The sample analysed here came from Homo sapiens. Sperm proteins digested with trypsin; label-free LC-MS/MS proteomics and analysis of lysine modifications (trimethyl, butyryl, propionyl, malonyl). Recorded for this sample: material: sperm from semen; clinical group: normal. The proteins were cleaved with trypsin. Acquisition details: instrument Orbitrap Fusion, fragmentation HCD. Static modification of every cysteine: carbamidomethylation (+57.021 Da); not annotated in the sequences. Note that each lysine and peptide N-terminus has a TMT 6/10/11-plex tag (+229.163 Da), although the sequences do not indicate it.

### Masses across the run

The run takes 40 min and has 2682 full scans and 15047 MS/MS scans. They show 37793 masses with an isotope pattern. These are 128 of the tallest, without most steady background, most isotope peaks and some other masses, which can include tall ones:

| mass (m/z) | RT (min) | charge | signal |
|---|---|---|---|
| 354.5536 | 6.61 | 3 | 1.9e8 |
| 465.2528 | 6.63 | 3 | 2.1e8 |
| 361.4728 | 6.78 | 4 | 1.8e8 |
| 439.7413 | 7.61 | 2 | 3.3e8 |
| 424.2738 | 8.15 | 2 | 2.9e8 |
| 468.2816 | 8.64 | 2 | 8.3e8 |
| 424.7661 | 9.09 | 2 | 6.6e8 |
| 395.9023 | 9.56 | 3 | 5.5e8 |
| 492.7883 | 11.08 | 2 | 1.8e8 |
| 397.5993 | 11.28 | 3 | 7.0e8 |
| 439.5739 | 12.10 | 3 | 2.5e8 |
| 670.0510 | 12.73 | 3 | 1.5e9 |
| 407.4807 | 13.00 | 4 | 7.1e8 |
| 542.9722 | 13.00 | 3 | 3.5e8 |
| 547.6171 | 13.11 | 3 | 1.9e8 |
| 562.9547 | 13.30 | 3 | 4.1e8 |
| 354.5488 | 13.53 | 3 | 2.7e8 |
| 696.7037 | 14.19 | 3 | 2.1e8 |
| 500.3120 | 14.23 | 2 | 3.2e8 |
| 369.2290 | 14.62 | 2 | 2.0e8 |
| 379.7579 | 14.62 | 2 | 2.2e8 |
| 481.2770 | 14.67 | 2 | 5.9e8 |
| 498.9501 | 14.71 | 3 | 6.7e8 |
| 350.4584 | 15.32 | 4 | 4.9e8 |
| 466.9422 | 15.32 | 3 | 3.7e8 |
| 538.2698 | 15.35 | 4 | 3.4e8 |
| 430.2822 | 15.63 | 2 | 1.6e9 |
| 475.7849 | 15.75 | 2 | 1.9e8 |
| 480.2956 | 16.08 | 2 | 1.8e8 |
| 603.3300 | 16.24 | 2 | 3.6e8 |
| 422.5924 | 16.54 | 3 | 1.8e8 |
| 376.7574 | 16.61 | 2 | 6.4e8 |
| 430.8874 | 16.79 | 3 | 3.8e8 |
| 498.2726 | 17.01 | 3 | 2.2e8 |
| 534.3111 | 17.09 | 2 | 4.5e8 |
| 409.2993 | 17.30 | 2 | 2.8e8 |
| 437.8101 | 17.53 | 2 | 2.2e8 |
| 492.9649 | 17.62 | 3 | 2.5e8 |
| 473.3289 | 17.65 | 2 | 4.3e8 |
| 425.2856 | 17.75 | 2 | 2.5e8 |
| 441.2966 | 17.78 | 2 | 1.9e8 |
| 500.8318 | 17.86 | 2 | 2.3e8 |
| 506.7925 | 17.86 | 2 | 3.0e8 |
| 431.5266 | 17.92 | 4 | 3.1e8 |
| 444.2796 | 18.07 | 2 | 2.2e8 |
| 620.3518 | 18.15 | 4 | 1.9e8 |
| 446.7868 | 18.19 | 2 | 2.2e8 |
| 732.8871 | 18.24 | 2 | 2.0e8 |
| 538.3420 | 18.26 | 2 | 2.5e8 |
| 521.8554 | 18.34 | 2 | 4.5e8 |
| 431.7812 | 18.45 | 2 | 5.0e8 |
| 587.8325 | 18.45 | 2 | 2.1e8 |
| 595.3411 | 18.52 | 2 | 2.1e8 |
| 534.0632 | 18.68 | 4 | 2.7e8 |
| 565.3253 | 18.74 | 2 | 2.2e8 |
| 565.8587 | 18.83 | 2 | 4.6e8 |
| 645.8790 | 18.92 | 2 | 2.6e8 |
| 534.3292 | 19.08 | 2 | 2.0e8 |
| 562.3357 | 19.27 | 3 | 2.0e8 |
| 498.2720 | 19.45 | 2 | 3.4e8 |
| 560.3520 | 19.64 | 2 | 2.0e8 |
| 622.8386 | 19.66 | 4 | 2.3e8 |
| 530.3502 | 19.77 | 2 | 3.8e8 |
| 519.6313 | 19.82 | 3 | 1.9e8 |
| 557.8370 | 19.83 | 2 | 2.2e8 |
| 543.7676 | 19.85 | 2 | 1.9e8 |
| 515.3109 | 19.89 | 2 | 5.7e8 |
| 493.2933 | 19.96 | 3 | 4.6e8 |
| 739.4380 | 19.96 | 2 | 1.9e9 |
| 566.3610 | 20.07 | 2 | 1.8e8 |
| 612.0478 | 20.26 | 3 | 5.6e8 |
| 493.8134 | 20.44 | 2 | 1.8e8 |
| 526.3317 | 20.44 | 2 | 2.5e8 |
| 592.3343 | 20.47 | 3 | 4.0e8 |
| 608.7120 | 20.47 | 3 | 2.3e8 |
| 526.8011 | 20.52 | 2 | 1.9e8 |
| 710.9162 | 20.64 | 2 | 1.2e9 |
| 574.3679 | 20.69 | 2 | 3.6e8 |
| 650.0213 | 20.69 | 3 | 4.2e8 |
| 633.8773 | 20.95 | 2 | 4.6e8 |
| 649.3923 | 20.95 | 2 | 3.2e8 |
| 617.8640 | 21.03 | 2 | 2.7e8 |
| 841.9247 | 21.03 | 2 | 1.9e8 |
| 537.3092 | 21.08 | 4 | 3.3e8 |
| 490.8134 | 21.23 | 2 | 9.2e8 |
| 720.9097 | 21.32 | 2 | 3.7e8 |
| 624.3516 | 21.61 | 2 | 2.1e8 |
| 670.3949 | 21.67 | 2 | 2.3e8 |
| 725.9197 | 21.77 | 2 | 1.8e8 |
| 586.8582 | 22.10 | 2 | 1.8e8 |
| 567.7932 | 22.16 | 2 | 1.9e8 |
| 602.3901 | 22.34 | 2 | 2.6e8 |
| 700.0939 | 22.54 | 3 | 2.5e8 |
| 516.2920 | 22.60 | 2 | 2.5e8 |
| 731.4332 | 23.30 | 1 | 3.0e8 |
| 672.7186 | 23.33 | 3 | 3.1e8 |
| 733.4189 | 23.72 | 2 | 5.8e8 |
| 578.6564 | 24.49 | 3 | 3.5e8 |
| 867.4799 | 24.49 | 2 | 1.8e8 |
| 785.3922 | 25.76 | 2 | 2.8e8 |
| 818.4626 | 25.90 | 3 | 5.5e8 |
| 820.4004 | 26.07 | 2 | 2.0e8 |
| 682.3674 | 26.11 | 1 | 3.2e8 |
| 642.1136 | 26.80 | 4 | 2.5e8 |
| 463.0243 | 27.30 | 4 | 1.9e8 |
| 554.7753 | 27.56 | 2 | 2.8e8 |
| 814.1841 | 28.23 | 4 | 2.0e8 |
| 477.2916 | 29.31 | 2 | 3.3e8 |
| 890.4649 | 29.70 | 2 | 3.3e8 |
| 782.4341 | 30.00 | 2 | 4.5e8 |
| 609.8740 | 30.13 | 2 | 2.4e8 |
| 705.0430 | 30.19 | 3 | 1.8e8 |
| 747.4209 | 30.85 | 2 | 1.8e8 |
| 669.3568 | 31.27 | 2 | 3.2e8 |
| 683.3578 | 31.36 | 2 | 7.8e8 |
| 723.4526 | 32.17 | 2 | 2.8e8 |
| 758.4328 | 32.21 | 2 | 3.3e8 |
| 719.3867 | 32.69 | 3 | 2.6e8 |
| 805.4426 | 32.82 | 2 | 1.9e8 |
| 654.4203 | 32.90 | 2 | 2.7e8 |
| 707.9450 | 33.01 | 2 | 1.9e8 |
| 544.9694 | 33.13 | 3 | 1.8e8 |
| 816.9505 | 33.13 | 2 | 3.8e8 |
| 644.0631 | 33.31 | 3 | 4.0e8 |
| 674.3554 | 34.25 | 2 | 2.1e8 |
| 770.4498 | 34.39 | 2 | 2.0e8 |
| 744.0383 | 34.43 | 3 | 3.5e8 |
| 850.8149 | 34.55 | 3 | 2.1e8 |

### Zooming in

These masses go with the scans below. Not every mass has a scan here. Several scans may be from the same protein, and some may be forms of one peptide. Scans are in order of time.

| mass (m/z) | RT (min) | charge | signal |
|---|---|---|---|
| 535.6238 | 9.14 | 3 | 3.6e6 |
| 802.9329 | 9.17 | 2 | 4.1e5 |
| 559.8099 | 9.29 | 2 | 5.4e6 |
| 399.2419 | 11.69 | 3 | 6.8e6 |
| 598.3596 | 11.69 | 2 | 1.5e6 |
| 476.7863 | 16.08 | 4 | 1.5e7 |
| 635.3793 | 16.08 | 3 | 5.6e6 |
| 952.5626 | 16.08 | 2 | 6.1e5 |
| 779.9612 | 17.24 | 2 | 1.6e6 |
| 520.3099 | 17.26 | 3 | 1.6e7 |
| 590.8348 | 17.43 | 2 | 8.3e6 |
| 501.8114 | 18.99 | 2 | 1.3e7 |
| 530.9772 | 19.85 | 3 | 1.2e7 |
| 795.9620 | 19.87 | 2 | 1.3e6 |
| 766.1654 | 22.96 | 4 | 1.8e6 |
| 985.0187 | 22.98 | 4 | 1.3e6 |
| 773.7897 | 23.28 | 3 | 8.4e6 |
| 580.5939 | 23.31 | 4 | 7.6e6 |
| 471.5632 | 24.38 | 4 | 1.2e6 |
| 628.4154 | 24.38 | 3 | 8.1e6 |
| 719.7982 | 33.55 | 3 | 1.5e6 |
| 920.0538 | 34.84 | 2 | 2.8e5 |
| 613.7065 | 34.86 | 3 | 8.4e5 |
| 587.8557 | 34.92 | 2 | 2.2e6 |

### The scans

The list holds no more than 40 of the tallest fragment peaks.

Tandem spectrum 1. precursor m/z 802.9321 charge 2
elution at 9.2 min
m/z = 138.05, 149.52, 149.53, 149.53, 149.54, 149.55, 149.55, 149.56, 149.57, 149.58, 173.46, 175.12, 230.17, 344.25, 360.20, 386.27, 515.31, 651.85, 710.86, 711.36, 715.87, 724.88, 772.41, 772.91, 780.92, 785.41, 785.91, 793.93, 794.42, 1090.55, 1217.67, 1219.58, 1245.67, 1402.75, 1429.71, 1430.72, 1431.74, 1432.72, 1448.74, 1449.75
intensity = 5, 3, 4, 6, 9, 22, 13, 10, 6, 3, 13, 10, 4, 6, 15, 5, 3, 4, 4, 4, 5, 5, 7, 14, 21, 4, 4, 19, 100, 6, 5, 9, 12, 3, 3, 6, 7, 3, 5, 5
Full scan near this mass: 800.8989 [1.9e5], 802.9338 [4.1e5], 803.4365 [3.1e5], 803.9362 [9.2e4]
Labelled peaks:
| m/z | ion |
|---|---|
| 175.12 | y1 +R |
| 360.20 | y3 +GQ |
| 1090.55 | y10 |
| 1219.58 | y11 +E |
| 386.27 | b1 +R |
| 515.31 | b2 +E |
| 1245.67 | b9 |
| 651.85 | b10^2+ +G |
| 715.87 | b11^2+ +Q |
| 1217.67 | a9 |
| 793.93 | precursor-H2O^2+ |
| 794.42 | precursor-NH3^2+ |
| 230.17 | tag ion |
Plausible peptides:
1. RETVTTQAEGQR - 0.90
Protein: Coiled-coil domain-containing protein 40 (CCDC40, Q4G0X9)

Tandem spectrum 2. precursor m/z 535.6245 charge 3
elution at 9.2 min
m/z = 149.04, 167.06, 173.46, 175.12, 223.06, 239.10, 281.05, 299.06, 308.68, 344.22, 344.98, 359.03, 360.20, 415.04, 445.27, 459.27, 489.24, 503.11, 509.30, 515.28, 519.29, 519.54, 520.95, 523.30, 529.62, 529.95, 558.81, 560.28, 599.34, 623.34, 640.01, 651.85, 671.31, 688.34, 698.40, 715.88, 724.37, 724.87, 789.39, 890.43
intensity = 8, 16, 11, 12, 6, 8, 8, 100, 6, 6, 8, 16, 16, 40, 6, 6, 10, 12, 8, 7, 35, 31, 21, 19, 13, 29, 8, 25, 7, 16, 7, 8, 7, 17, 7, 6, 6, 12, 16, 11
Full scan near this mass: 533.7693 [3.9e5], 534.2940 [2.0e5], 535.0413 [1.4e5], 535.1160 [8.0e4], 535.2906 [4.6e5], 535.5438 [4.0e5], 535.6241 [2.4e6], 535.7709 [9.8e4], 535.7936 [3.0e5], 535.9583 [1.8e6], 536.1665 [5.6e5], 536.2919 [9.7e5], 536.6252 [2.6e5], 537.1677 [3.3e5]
Same neutral mass as scan 1, at another charge and at about the same time. Shared peaks include that scan's b10^2+, b11^2+, y1 and y3.
Labelled peaks:
| m/z | ion |
|---|---|
| 175.12 | y1 +R |
| 360.20 | y3 +GQ |
| 489.24 | y4 +E |
| 560.28 | y5 +A |
| 688.34 | y6 +Q |
| 789.39 | y7 +T |
| 890.43 | y8 +T |
| 308.68 | b3^2+ +RET |
| 459.27 | b6^2+ +VTT |
| 523.30 | b7^2+ +Q |
| 558.81 | b8^2+ +A |
| 623.34 | b9^2+ +E |
| 651.85 | b10^2+ +G |
| 715.88 | b11^2+ +Q |
| 671.31 | y6-NH3 |
| 599.34 | b3-NH3 |
| 698.40 | b4-NH3 |
| 529.62 | precursor-H2O^3+ |
| 529.95 | precursor-NH3^3+ |
Plausible peptides:
1. RETVTTQAEGQR - 0.99
Protein: Coiled-coil domain-containing protein 40 (CCDC40, Q4G0X9)

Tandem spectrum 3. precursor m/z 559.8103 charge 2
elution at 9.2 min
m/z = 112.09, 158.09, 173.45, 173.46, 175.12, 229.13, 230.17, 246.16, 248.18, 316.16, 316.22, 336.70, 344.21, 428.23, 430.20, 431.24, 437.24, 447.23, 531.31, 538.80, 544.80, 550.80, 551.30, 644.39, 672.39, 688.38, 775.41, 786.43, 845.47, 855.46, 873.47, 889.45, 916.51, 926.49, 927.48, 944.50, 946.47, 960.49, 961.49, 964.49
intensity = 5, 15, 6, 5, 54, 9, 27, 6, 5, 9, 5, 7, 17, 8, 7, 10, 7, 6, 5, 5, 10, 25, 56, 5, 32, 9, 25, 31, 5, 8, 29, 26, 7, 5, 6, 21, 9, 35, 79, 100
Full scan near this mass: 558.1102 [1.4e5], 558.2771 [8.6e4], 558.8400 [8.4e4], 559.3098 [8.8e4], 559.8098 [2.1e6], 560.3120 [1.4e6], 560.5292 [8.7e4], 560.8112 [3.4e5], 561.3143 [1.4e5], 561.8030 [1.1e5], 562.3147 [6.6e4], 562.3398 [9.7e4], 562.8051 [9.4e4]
Labelled peaks:
| m/z | ion |
|---|---|
| 175.12 | y1 +R |
| 246.16 | y2 +A |
| 447.23 | y4 +NS |
| 688.38 | y6 +QL |
| 775.41 | y7 +S |
| 344.21 | b1 +N |
| 431.24 | b2 +S |
| 672.39 | b4 +QL |
| 786.43 | b5 +N |
| 873.47 | b6 +S |
| 944.50 | b7 +A |
| 158.09 | y1-NH3 |
| 229.13 | y2-NH3 |
| 316.16 | y3-NH3 |
| 430.20 | y4-NH3 |
| 855.46 | b6-H2O |
| 926.49 | b7-H2O |
| 927.48 | b7-NH3 |
| 316.22 | a1 |
| 531.31 | a3 |
| 644.39 | a4 |
| 845.47 | a6 |
| 916.51 | a7 |
| 550.80 | precursor-H2O^2+ |
| 551.30 | precursor-NH3^2+ |
| 112.09 | imm(R-NH3) |
| 230.17 | tag ion |
Plausible peptides:
1. NSQLNSAR - 0.99
Protein: Isoform 2 of Endophilin-B1 (SH3GLB1, Q9Y371-2)

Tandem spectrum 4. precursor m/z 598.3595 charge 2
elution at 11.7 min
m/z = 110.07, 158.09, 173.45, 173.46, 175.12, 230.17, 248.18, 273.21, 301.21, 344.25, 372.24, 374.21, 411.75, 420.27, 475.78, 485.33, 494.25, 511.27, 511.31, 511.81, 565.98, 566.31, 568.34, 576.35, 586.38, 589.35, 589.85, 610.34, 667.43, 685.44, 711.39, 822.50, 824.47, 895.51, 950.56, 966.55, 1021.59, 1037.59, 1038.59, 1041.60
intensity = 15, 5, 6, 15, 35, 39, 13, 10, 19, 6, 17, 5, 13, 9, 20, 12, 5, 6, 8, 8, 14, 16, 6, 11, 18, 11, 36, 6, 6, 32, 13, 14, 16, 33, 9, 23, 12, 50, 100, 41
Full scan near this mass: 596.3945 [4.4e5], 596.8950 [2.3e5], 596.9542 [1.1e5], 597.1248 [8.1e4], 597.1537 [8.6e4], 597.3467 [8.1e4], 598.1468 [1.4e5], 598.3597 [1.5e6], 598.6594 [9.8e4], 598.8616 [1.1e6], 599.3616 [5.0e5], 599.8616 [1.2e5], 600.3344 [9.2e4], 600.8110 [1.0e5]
Labelled peaks:
| m/z | ion |
|---|---|
| 175.12 | y1 +R |
| 374.21 | y3 +QA |
| 511.27 | y4 +H |
| 610.34 | y5 +V |
| 711.39 | y6 +T |
| 824.47 | y7 +L |
| 895.51 | y8 +A |
| 301.21 | b1 +A |
| 372.24 | b2 +A |
| 485.33 | b3 +L |
| 586.38 | b4 +T |
| 685.44 | b5 +V |
| 822.50 | b6 +H |
| 411.75 | b6^2+ |
| 950.56 | b7 +Q |
| 475.78 | b7^2+ |
| 158.09 | y1-NH3 |
| 494.25 | y4-NH3 |
| 667.43 | b5-H2O |
| 273.21 | a1 |
| 344.25 | a2 |
| 589.35 | precursor-H2O^2+ |
| 589.85 | precursor-NH3^2+ |
| 110.07 | imm(H) |
| 230.17 | tag ion |
Plausible peptides:
1. AALTVHQAR - 0.99
Protein: RUS family member 1 (RUSF1, Q96GQ5)

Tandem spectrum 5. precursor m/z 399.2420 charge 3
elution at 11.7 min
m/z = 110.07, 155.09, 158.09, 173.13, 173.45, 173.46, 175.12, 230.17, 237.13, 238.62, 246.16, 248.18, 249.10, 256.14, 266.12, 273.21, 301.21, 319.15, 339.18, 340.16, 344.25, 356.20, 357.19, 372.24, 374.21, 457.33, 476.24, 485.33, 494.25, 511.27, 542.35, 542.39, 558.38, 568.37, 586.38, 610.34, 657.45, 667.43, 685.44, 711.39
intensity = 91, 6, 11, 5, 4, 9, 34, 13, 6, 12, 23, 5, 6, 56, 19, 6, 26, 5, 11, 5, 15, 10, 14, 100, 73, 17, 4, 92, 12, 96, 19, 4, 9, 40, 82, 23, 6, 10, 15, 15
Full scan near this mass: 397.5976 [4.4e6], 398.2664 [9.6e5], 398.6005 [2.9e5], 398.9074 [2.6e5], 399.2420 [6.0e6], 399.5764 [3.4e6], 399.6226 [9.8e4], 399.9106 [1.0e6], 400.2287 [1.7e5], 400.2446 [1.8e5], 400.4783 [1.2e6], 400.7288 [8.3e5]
The same neutral mass as scan 4, in a different charge state and at about the same time. Recurring here: that scan's b3, b4, b5, y1, y3, y4, y5 and y6.
Labelled peaks:
| m/z | ion |
|---|---|
| 175.12 | y1 +R |
| 246.16 | y2 +A |
| 374.21 | y3 +Q |
| 511.27 | y4 +H |
| 256.14 | y4^2+ |
| 610.34 | y5 +V |
| 711.39 | y6 +T |
| 301.21 | b1 +A |
| 372.24 | b2 +A |
| 485.33 | b3 +L |
| 586.38 | b4 +T |
| 685.44 | b5 +V |
| 158.09 | y1-NH3 |
| 356.20 | y3-H2O |
| 357.19 | y3-NH3 |
| 494.25 | y4-NH3 |
| 568.37 | b4-H2O |
| 667.43 | b5-H2O |
| 273.21 | a1 |
| 344.25 | a2 |
| 457.33 | a3 |
| 558.38 | a4 |
| 657.45 | a5 |
| 237.13 | VH internal |
| 266.12 | HQ internal |
| 110.07 | imm(H) |
| 230.17 | tag ion |
Plausible peptides:
1. AALTVHQAR - 0.99
Protein: RUS family member 1 (RUSF1, Q96GQ5)

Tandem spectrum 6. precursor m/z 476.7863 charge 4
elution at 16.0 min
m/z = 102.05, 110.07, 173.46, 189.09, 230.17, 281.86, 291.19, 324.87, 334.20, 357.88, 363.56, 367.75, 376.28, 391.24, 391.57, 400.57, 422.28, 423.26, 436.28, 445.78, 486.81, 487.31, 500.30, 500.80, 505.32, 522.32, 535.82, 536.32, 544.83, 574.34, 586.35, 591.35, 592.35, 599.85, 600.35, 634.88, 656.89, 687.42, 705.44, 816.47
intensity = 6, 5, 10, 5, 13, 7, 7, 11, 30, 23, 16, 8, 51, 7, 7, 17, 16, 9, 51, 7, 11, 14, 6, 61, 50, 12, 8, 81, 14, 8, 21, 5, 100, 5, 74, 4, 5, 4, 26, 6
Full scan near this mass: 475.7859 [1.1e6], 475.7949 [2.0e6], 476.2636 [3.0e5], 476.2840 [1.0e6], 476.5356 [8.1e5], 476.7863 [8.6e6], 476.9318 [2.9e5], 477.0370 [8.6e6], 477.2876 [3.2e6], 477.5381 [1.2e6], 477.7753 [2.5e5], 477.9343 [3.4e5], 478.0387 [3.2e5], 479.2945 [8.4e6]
Labelled peaks:
| m/z | ion |
|---|---|
| 376.28 | y1 +K |
| 505.32 | y2 +E |
| 592.35 | y3 +S |
| 705.44 | y4 +L |
| 367.75 | b2^2+ +KF |
| 436.28 | b3^2+ +H |
| 291.19 | b3^3+ |
| 500.80 | b4^2+ +E |
| 334.20 | b4^3+ |
| 536.32 | b5^2+ +A |
| 357.88 | b5^3+ |
| 600.35 | b6^2+ +Q |
| 400.57 | b6^3+ |
| 656.89 | b7^2+ +L |
| 487.31 | y2-H2O |
| 574.34 | y3-H2O |
| 687.42 | y4-H2O |
| 816.47 | y5-NH3 |
| 591.35 | b6-H2O^2+ |
| 102.05 | imm(E) |
| 110.07 | imm(H) |
| 230.17 | tag ion |
Plausible peptides:
1. KFHEAQLSEK - 0.99
Protein: Nuclear pore complex protein Nup155 (NUP155, O75694)

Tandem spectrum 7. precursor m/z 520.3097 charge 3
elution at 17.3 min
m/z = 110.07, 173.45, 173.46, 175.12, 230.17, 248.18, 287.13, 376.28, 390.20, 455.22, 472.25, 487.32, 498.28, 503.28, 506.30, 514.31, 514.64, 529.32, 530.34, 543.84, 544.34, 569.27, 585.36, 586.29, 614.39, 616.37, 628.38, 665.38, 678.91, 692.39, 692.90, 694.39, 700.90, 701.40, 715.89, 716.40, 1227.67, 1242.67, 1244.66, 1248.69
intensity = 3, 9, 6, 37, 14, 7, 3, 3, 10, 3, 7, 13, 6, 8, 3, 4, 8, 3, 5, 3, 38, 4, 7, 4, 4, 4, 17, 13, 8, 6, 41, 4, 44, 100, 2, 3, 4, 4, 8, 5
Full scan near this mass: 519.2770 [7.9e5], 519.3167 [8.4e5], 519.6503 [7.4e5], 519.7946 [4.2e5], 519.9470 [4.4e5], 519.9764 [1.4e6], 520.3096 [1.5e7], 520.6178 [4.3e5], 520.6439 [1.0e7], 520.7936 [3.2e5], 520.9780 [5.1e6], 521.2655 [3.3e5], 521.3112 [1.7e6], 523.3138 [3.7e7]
Labelled peaks:
| m/z | ion |
|---|---|
| 175.12 | y1 +R |
| 472.25 | y4 +PAE |
| 586.29 | y5 +N |
| 585.36 | y8^2+ +LIK |
| 390.20 | b1 +C |
| 503.28 | b2 +L |
| 616.37 | b3 +I |
| 487.32 | b4^2+ +K |
| 544.34 | b5^2+ +N |
| 628.38 | b7^2+ +PA |
| 692.90 | b8^2+ +E |
| 287.13 | y2-NH3 |
| 455.22 | y4-NH3 |
| 569.27 | y5-NH3 |
| 514.31 | precursor-H2O^3+ |
| 514.64 | precursor-NH3^3+ |
| 230.17 | tag ion |
Plausible peptides:
1. CLIKNPAER - 0.99
Protein: Dual specificity mitogen-activated protein kinase kinase 2 (MAP2K2, P36507) (or a close relative)

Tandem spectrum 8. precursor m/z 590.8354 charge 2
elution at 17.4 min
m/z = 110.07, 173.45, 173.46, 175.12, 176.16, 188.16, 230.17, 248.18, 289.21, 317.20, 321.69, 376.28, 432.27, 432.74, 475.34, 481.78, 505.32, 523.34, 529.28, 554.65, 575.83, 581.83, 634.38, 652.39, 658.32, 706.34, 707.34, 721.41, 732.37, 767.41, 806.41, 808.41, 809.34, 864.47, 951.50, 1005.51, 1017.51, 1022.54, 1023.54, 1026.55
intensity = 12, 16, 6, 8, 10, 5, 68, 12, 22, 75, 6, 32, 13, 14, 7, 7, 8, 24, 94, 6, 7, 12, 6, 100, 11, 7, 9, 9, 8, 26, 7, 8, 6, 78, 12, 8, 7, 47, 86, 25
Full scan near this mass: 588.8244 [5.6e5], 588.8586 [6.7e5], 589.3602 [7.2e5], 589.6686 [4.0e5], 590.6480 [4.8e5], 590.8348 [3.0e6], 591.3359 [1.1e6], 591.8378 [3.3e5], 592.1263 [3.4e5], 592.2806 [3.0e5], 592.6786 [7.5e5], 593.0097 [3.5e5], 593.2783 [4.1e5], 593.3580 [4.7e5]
Labelled peaks:
| m/z | ion |
|---|---|
| 175.12 | y1 +R |
| 432.27 | y3 +TR |
| 767.41 | y6 +FST |
| 864.47 | y7 +P |
| 432.74 | y7^2+ |
| 317.20 | b1 +S |
| 289.21 | a1 |
| 581.83 | precursor-H2O^2+ |
| 230.17 | tag ion |
Plausible peptides:
1. SPFSTTRR - 0.35
Protein: E3 ubiquitin-protein ligase Praja-1 (PJA1, Q8NG27), if the peptide is right

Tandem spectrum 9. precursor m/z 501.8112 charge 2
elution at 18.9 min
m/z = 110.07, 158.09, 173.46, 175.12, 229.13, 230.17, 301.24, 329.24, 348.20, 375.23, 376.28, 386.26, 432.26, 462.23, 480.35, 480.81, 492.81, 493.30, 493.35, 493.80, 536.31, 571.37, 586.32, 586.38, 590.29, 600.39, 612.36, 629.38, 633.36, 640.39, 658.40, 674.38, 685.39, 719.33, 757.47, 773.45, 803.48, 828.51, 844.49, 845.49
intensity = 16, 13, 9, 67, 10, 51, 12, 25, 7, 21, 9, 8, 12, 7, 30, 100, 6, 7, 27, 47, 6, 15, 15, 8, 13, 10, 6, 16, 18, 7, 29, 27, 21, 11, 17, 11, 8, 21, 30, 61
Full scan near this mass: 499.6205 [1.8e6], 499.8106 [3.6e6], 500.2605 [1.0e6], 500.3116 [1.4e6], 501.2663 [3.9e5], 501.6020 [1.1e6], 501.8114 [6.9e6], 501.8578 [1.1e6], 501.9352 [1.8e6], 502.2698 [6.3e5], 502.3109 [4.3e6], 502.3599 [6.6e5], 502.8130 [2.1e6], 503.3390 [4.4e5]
Labelled peaks:
| m/z | ion |
|---|---|
| 175.12 | y1 +R |
| 432.26 | y4 +SVA |
| 674.38 | y6 +LE |
| 329.24 | b1 +V |
| 571.37 | b3 +LE |
| 658.40 | b4 +S |
| 757.47 | b5 +V |
| 828.51 | b6 +A |
| 158.09 | y1-NH3 |
| 229.13 | y2-NH3 |
| 640.39 | b4-H2O |
| 301.24 | a1 |
| 492.81 | precursor-H2O^2+ |
| 230.17 | tag ion |
| 493.30 | precursor-H2O^2+ isotope |
Plausible peptides:
1. VLESVAR - 0.98
Protein: CDGSH iron-sulfur domain-containing protein 2 (CISD2, Q8N5K1)

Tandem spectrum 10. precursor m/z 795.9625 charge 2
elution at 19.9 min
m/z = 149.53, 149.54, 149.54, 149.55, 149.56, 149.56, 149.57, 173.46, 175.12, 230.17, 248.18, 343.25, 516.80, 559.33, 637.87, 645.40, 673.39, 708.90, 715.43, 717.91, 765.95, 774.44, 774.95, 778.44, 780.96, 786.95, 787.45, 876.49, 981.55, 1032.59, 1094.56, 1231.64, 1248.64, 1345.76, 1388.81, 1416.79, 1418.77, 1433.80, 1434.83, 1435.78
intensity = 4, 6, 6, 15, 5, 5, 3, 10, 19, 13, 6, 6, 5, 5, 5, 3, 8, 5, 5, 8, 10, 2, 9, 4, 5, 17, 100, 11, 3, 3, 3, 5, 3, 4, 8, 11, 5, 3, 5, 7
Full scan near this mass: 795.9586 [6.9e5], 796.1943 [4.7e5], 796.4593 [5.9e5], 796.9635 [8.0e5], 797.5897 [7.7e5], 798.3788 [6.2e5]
Labelled peaks:
| m/z | ion |
|---|---|
| 175.12 | y1 +R |
| 876.49 | y8 |
| 1032.59 | y9 +R |
| 516.80 | y9^2+ |
| 343.25 | b1 +I |
| 559.33 | b3 +SE |
| 715.43 | b4 +R |
| 637.87 | b9^2+ |
| 1345.76 | b10 +A |
| 673.39 | b10^2+ |
| 1416.79 | b11 +A |
| 708.90 | b11^2+ |
| 1231.64 | y11-NH3 |
| 981.55 | b7-NH3 |
| 1388.81 | a11 |
| 786.95 | precursor-H2O^2+ |
| 787.45 | precursor-NH3^2+ |
| 230.17 | tag ion |
Plausible peptides:
1. ISERPSVYLAAR - 0.99
Protein: Cylicin-2 (CYLC2, Q14093)

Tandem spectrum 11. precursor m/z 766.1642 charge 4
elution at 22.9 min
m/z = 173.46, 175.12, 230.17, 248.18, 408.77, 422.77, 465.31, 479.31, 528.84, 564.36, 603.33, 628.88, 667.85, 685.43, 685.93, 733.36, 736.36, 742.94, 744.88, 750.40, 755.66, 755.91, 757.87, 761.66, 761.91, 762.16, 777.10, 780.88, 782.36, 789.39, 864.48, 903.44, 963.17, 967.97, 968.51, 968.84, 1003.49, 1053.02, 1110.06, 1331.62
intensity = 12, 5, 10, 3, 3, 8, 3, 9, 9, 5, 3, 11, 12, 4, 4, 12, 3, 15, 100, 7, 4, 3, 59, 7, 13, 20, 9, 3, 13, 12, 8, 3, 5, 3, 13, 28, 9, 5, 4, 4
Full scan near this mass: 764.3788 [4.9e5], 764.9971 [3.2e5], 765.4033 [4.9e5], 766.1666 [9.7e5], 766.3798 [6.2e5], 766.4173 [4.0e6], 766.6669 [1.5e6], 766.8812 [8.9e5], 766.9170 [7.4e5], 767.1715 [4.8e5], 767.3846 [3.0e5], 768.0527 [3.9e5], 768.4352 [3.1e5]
Labelled peaks:
| m/z | ion |
|---|---|
| 175.12 | y1 +R |
| 733.36 | y6 |
| 603.33 | y8^2+ +KD |
| 667.85 | y9^2+ +E |
| 789.39 | y11^2+ +QD |
| 903.44 | y13^2+ +LD |
| 967.97 | y14^2+ +E |
| 1003.49 | y15^2+ +A |
| 1053.02 | y16^2+ +V |
| 422.77 | b3^2+ +KQE |
| 479.31 | b4^2+ +L |
| 528.84 | b5^2+ +V |
| 564.36 | b6^2+ +A |
| 628.88 | b7^2+ +E |
| 685.43 | b8^2+ +L |
| 742.94 | b9^2+ +D |
| 864.48 | b11^2+ +QD |
| 777.10 | b14^3+ +EKD |
| 780.88 | y11-NH3^2+ |
| 761.66 | precursor-H2O^4+ |
| 761.91 | precursor-NH3^4+ |
| 230.17 | tag ion |
| 685.93 | b8^2+ isotope |
| 762.16 | precursor-NH3^4+ isotope |
Plausible peptides:
1. KQELVAELDQDEKDQQNTSR - 0.99
Protein: Mitogen-activated protein kinase kinase kinase 7 (MAP3K7, O43318)

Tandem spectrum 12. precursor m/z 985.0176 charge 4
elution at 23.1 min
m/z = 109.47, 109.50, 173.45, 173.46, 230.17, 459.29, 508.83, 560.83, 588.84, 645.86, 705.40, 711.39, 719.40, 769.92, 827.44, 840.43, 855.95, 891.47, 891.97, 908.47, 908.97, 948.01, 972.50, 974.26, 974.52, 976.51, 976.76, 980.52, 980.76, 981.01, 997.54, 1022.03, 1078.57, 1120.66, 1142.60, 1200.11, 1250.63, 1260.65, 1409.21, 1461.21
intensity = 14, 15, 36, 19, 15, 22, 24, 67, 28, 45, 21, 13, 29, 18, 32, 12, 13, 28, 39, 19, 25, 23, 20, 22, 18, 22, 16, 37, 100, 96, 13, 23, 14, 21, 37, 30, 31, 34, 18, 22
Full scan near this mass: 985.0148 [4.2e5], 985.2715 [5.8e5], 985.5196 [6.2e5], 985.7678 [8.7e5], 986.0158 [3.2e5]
Labelled peaks:
| m/z | ion |
|---|---|
| 1120.66 | y8 |
| 560.83 | y8^2+ |
| 711.39 | y10^2+ +WD |
| 908.47 | y13^2+ +HQE |
| 972.50 | y14^2+ +Q |
| 1022.03 | y15^2+ +V |
| 1078.57 | y16^2+ +L |
| 1142.60 | y18^2+ +GA |
| 1200.11 | y19^2+ +D |
| 1250.63 | y20^2+ +T |
| 1461.21 | y23^2+ +CNF |
| 459.29 | b4^2+ |
| 508.83 | b5^2+ +V |
| 588.84 | b6^2+ +C |
| 645.86 | b7^2+ +N |
| 719.40 | b8^2+ +F |
| 769.92 | b9^2+ +T |
| 827.44 | b10^2+ +D |
| 855.95 | b11^2+ +G |
| 891.47 | b12^2+ +A |
| 948.01 | b13^2+ +L |
| 997.54 | b14^2+ +V |
| 1409.21 | b20^2+ |
| 980.52 | precursor-H2O^4+ |
| 980.76 | precursor-NH3^4+ |
| 230.17 | tag ion |
| 891.97 | b12^2+ isotope |
| 908.97 | y13^2+ isotope |
| 981.01 | precursor-NH3^4+ isotope |
Plausible peptides:
1. KTQTVCNFTDGALVQHQEWDGKESTITR - 0.99
Protein: Fatty acid-binding protein 5 (FABP5, Q01469)

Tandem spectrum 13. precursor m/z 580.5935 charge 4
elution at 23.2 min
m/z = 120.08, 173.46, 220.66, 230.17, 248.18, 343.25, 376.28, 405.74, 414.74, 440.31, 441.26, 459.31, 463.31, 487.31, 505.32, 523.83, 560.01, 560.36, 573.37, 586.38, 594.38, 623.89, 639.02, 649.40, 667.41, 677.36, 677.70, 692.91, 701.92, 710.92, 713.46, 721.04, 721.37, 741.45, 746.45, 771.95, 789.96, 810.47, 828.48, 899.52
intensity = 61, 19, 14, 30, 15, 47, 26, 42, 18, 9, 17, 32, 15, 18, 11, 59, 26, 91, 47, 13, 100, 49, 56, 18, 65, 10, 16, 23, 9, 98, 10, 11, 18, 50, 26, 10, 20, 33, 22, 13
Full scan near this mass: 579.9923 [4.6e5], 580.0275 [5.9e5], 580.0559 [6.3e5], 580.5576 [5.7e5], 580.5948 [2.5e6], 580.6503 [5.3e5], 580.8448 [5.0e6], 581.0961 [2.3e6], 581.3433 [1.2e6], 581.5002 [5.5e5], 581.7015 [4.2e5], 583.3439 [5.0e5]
Labelled peaks:
| m/z | ion |
|---|---|
| 376.28 | y1 +K |
| 463.31 | y2 +S |
| 560.36 | y3 +P |
| 459.31 | y4^2+ +K |
| 523.83 | y5^2+ +E |
| 573.37 | y6^2+ +V |
| 623.89 | y7^2+ +T |
| 667.41 | y8^2+ +S |
| 710.92 | y9^2+ +S |
| 746.45 | y10^2+ +A |
| 789.96 | y11^2+ +S |
| 343.25 | b1 +L |
| 440.31 | b2 +P |
| 594.38 | b4 +PG |
| 741.45 | b5 +F |
| 828.48 | b6 +S |
| 899.52 | b7 +A |
| 701.92 | y9-H2O^2+ |
| 810.47 | b6-H2O |
| 713.46 | a5 |
| 487.31 | EK internal |
| 586.38 | VEK internal |
| 120.08 | imm(F) |
| 230.17 | tag ion |
Plausible peptides:
1. LPPGFSASSTVEKPSK - 0.99
Protein: Nuclear pore complex protein Nup155 (NUP155, O75694)

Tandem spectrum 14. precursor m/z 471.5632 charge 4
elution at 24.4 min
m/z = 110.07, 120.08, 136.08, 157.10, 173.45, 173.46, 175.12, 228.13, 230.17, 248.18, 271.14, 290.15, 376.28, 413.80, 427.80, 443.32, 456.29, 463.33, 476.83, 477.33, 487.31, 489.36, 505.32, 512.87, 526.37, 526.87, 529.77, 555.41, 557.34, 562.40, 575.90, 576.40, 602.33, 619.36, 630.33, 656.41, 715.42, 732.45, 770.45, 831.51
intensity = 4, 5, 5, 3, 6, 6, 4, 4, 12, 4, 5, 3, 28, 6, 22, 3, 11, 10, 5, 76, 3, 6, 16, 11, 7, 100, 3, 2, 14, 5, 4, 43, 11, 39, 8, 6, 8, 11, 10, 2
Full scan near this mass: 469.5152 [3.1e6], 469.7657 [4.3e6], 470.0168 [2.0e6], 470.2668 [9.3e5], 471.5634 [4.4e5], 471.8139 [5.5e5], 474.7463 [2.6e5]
Labelled peaks:
| m/z | ion |
|---|---|
| 376.28 | y1 +K |
| 505.32 | y2 +E |
| 619.36 | y3 +N |
| 732.45 | y4 +I |
| 831.51 | y5 +V |
| 427.80 | b4^2+ |
| 477.33 | b5^2+ +V |
| 526.87 | b6^2+ +V |
| 576.40 | b7^2+ +V |
| 487.31 | y2-H2O |
| 602.33 | y3-NH3 |
| 715.42 | y4-NH3 |
| 228.13 | IN internal |
| 230.17 | tag ion |
Plausible peptides:
1. GKPLVVVINEK - 0.99
Protein: UDP-N-acetylglucosamine transferase subunit ALG13 (ALG13, Q9NP73)

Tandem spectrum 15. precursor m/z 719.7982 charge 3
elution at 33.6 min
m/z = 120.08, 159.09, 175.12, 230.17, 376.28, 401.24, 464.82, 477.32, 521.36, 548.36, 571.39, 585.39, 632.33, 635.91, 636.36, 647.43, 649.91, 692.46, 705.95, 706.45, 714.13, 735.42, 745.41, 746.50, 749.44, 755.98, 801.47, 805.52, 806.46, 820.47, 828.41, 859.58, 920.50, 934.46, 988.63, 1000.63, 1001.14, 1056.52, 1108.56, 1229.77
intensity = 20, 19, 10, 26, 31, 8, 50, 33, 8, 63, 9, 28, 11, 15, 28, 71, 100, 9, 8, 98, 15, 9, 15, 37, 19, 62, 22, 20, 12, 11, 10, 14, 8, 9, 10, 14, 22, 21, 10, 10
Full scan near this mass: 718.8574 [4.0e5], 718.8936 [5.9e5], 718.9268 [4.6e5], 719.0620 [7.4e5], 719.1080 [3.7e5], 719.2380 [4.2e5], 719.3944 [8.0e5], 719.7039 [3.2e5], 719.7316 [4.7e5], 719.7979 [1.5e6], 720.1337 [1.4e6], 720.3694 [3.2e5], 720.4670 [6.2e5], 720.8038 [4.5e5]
Labelled peaks:
| m/z | ion |
|---|---|
| 376.28 | y1 +K |
| 477.32 | y2 +T |
| 548.36 | y3 +A |
| 647.43 | y4 +V |
| 746.50 | y5 +V |
| 859.58 | y6 +L |
| 988.63 | y7 +E |
| 1229.77 | y9 +LQ |
| 464.82 | b4^2+ |
| 521.36 | b5^2+ +L |
| 585.39 | b6^2+ +Q |
| 649.91 | b7^2+ +E |
| 706.45 | b8^2+ +L |
| 755.98 | b9^2+ +V |
| 805.52 | b10^2+ +V |
| 714.13 | precursor-NH3^3+ |
| 230.17 | tag ion |
Plausible peptides:
1. LKLDLQELVVATK - 0.99
Protein: Coiled-coil domain-containing protein 40 (CCDC40, Q4G0X9)

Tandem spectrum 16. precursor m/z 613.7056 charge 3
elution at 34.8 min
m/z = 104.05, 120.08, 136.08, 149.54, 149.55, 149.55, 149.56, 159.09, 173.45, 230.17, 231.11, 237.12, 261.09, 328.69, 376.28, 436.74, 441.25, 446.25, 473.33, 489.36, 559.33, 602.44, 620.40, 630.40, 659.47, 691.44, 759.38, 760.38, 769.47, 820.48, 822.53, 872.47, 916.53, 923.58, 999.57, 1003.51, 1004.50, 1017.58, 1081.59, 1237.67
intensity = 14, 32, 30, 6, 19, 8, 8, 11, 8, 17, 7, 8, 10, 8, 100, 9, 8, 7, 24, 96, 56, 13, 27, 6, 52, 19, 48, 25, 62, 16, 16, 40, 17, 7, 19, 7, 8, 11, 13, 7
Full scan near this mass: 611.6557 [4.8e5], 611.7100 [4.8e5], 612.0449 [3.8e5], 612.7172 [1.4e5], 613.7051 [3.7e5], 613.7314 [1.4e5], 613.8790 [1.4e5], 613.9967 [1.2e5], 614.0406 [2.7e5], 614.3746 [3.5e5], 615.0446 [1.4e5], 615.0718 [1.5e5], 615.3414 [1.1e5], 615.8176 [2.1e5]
Labelled peaks:
| m/z | ion |
|---|---|
| 376.28 | y1 +K |
| 489.36 | y2 +I |
| 602.44 | y3 +L |
| 659.47 | y4 +G |
| 822.53 | y5 +Y |
| 923.58 | y6 +T |
| 446.25 | b2 +ES |
| 559.33 | b3 +I |
| 769.47 | b5 +PL |
| 916.53 | b6 +F |
| 1017.58 | b7 +T |
| 1237.67 | b9 +YG |
| 999.57 | b7-H2O |
| 120.08 | imm(F) |
| 136.08 | imm(Y) |
| 230.17 | tag ion |
Plausible peptides:
1. ESIPLFTYGLIK - 0.99
Protein: Cytosolic arginine sensor for mTORC1 subunit 2 (CASTOR2, A6NHX0)

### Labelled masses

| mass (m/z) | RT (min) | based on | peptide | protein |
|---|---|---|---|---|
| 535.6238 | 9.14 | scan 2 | RETVTTQAEGQR | CCDC40 |
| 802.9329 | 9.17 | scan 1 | RETVTTQAEGQR | CCDC40 |
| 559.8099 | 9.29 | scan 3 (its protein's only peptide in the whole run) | NSQLNSAR | SH3GLB1 (rests on one peptide) |
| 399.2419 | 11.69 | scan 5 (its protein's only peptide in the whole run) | AALTVHQAR | RUSF1 (rests on one peptide) |
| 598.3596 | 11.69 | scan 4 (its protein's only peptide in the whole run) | AALTVHQAR | RUSF1 (rests on one peptide) |
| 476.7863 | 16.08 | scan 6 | KFHEAQLSEK | NUP155 |
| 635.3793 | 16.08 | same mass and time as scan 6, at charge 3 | KFHEAQLSEK | NUP155 |
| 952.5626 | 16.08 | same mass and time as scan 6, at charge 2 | KFHEAQLSEK | NUP155 |
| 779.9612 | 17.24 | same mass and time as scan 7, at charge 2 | CLIKNPAER | MAP2K2 (or a close relative) |
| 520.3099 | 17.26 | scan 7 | CLIKNPAER | MAP2K2 (or a close relative) |
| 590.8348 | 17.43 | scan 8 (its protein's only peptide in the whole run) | SPFSTTRR (only a guess) | PJA1, if the peptide is right (rests on one peptide) |
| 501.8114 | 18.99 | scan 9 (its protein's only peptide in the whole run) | VLESVAR | CISD2 (rests on one peptide) |
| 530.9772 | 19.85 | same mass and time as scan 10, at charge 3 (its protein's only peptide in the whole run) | ISERPSVYLAAR | CYLC2 (rests on one peptide) |
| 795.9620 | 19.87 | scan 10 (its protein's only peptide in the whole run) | ISERPSVYLAAR | CYLC2 (rests on one peptide) |
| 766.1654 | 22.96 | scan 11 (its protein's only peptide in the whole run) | KQELVAELDQDEKDQQNTSR | MAP3K7 (rests on one peptide) |
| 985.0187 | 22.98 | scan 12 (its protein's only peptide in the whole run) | KTQTVCNFTDGALVQHQEWDGKESTITR | FABP5 (rests on one peptide) |
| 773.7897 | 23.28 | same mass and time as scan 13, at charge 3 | LPPGFSASSTVEKPSK | NUP155 |
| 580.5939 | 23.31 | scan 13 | LPPGFSASSTVEKPSK | NUP155 |
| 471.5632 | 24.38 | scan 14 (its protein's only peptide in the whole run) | GKPLVVVINEK | ALG13 (rests on one peptide) |
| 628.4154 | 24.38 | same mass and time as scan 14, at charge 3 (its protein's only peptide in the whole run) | GKPLVVVINEK | ALG13 (rests on one peptide) |
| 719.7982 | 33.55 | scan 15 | LKLDLQELVVATK | CCDC40 |
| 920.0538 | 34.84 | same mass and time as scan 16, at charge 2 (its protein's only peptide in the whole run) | ESIPLFTYGLIK | CASTOR2 (rests on one peptide) |
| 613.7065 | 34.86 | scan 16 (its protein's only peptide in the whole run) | ESIPLFTYGLIK | CASTOR2 (rests on one peptide) |
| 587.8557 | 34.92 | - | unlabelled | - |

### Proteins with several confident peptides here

- Scans 1, 2 and 15: 2 peptides of Coiled-coil domain-containing protein 40 (CCDC40, Q4G0X9). These scans cover residues 306-318 and 968-979 of its 1142 residues.
- Scans 6 and 13: 2 peptides of Nuclear pore complex protein Nup155 (NUP155, O75694). These scans cover residues 392-407 and 766-775 of its 1391 residues.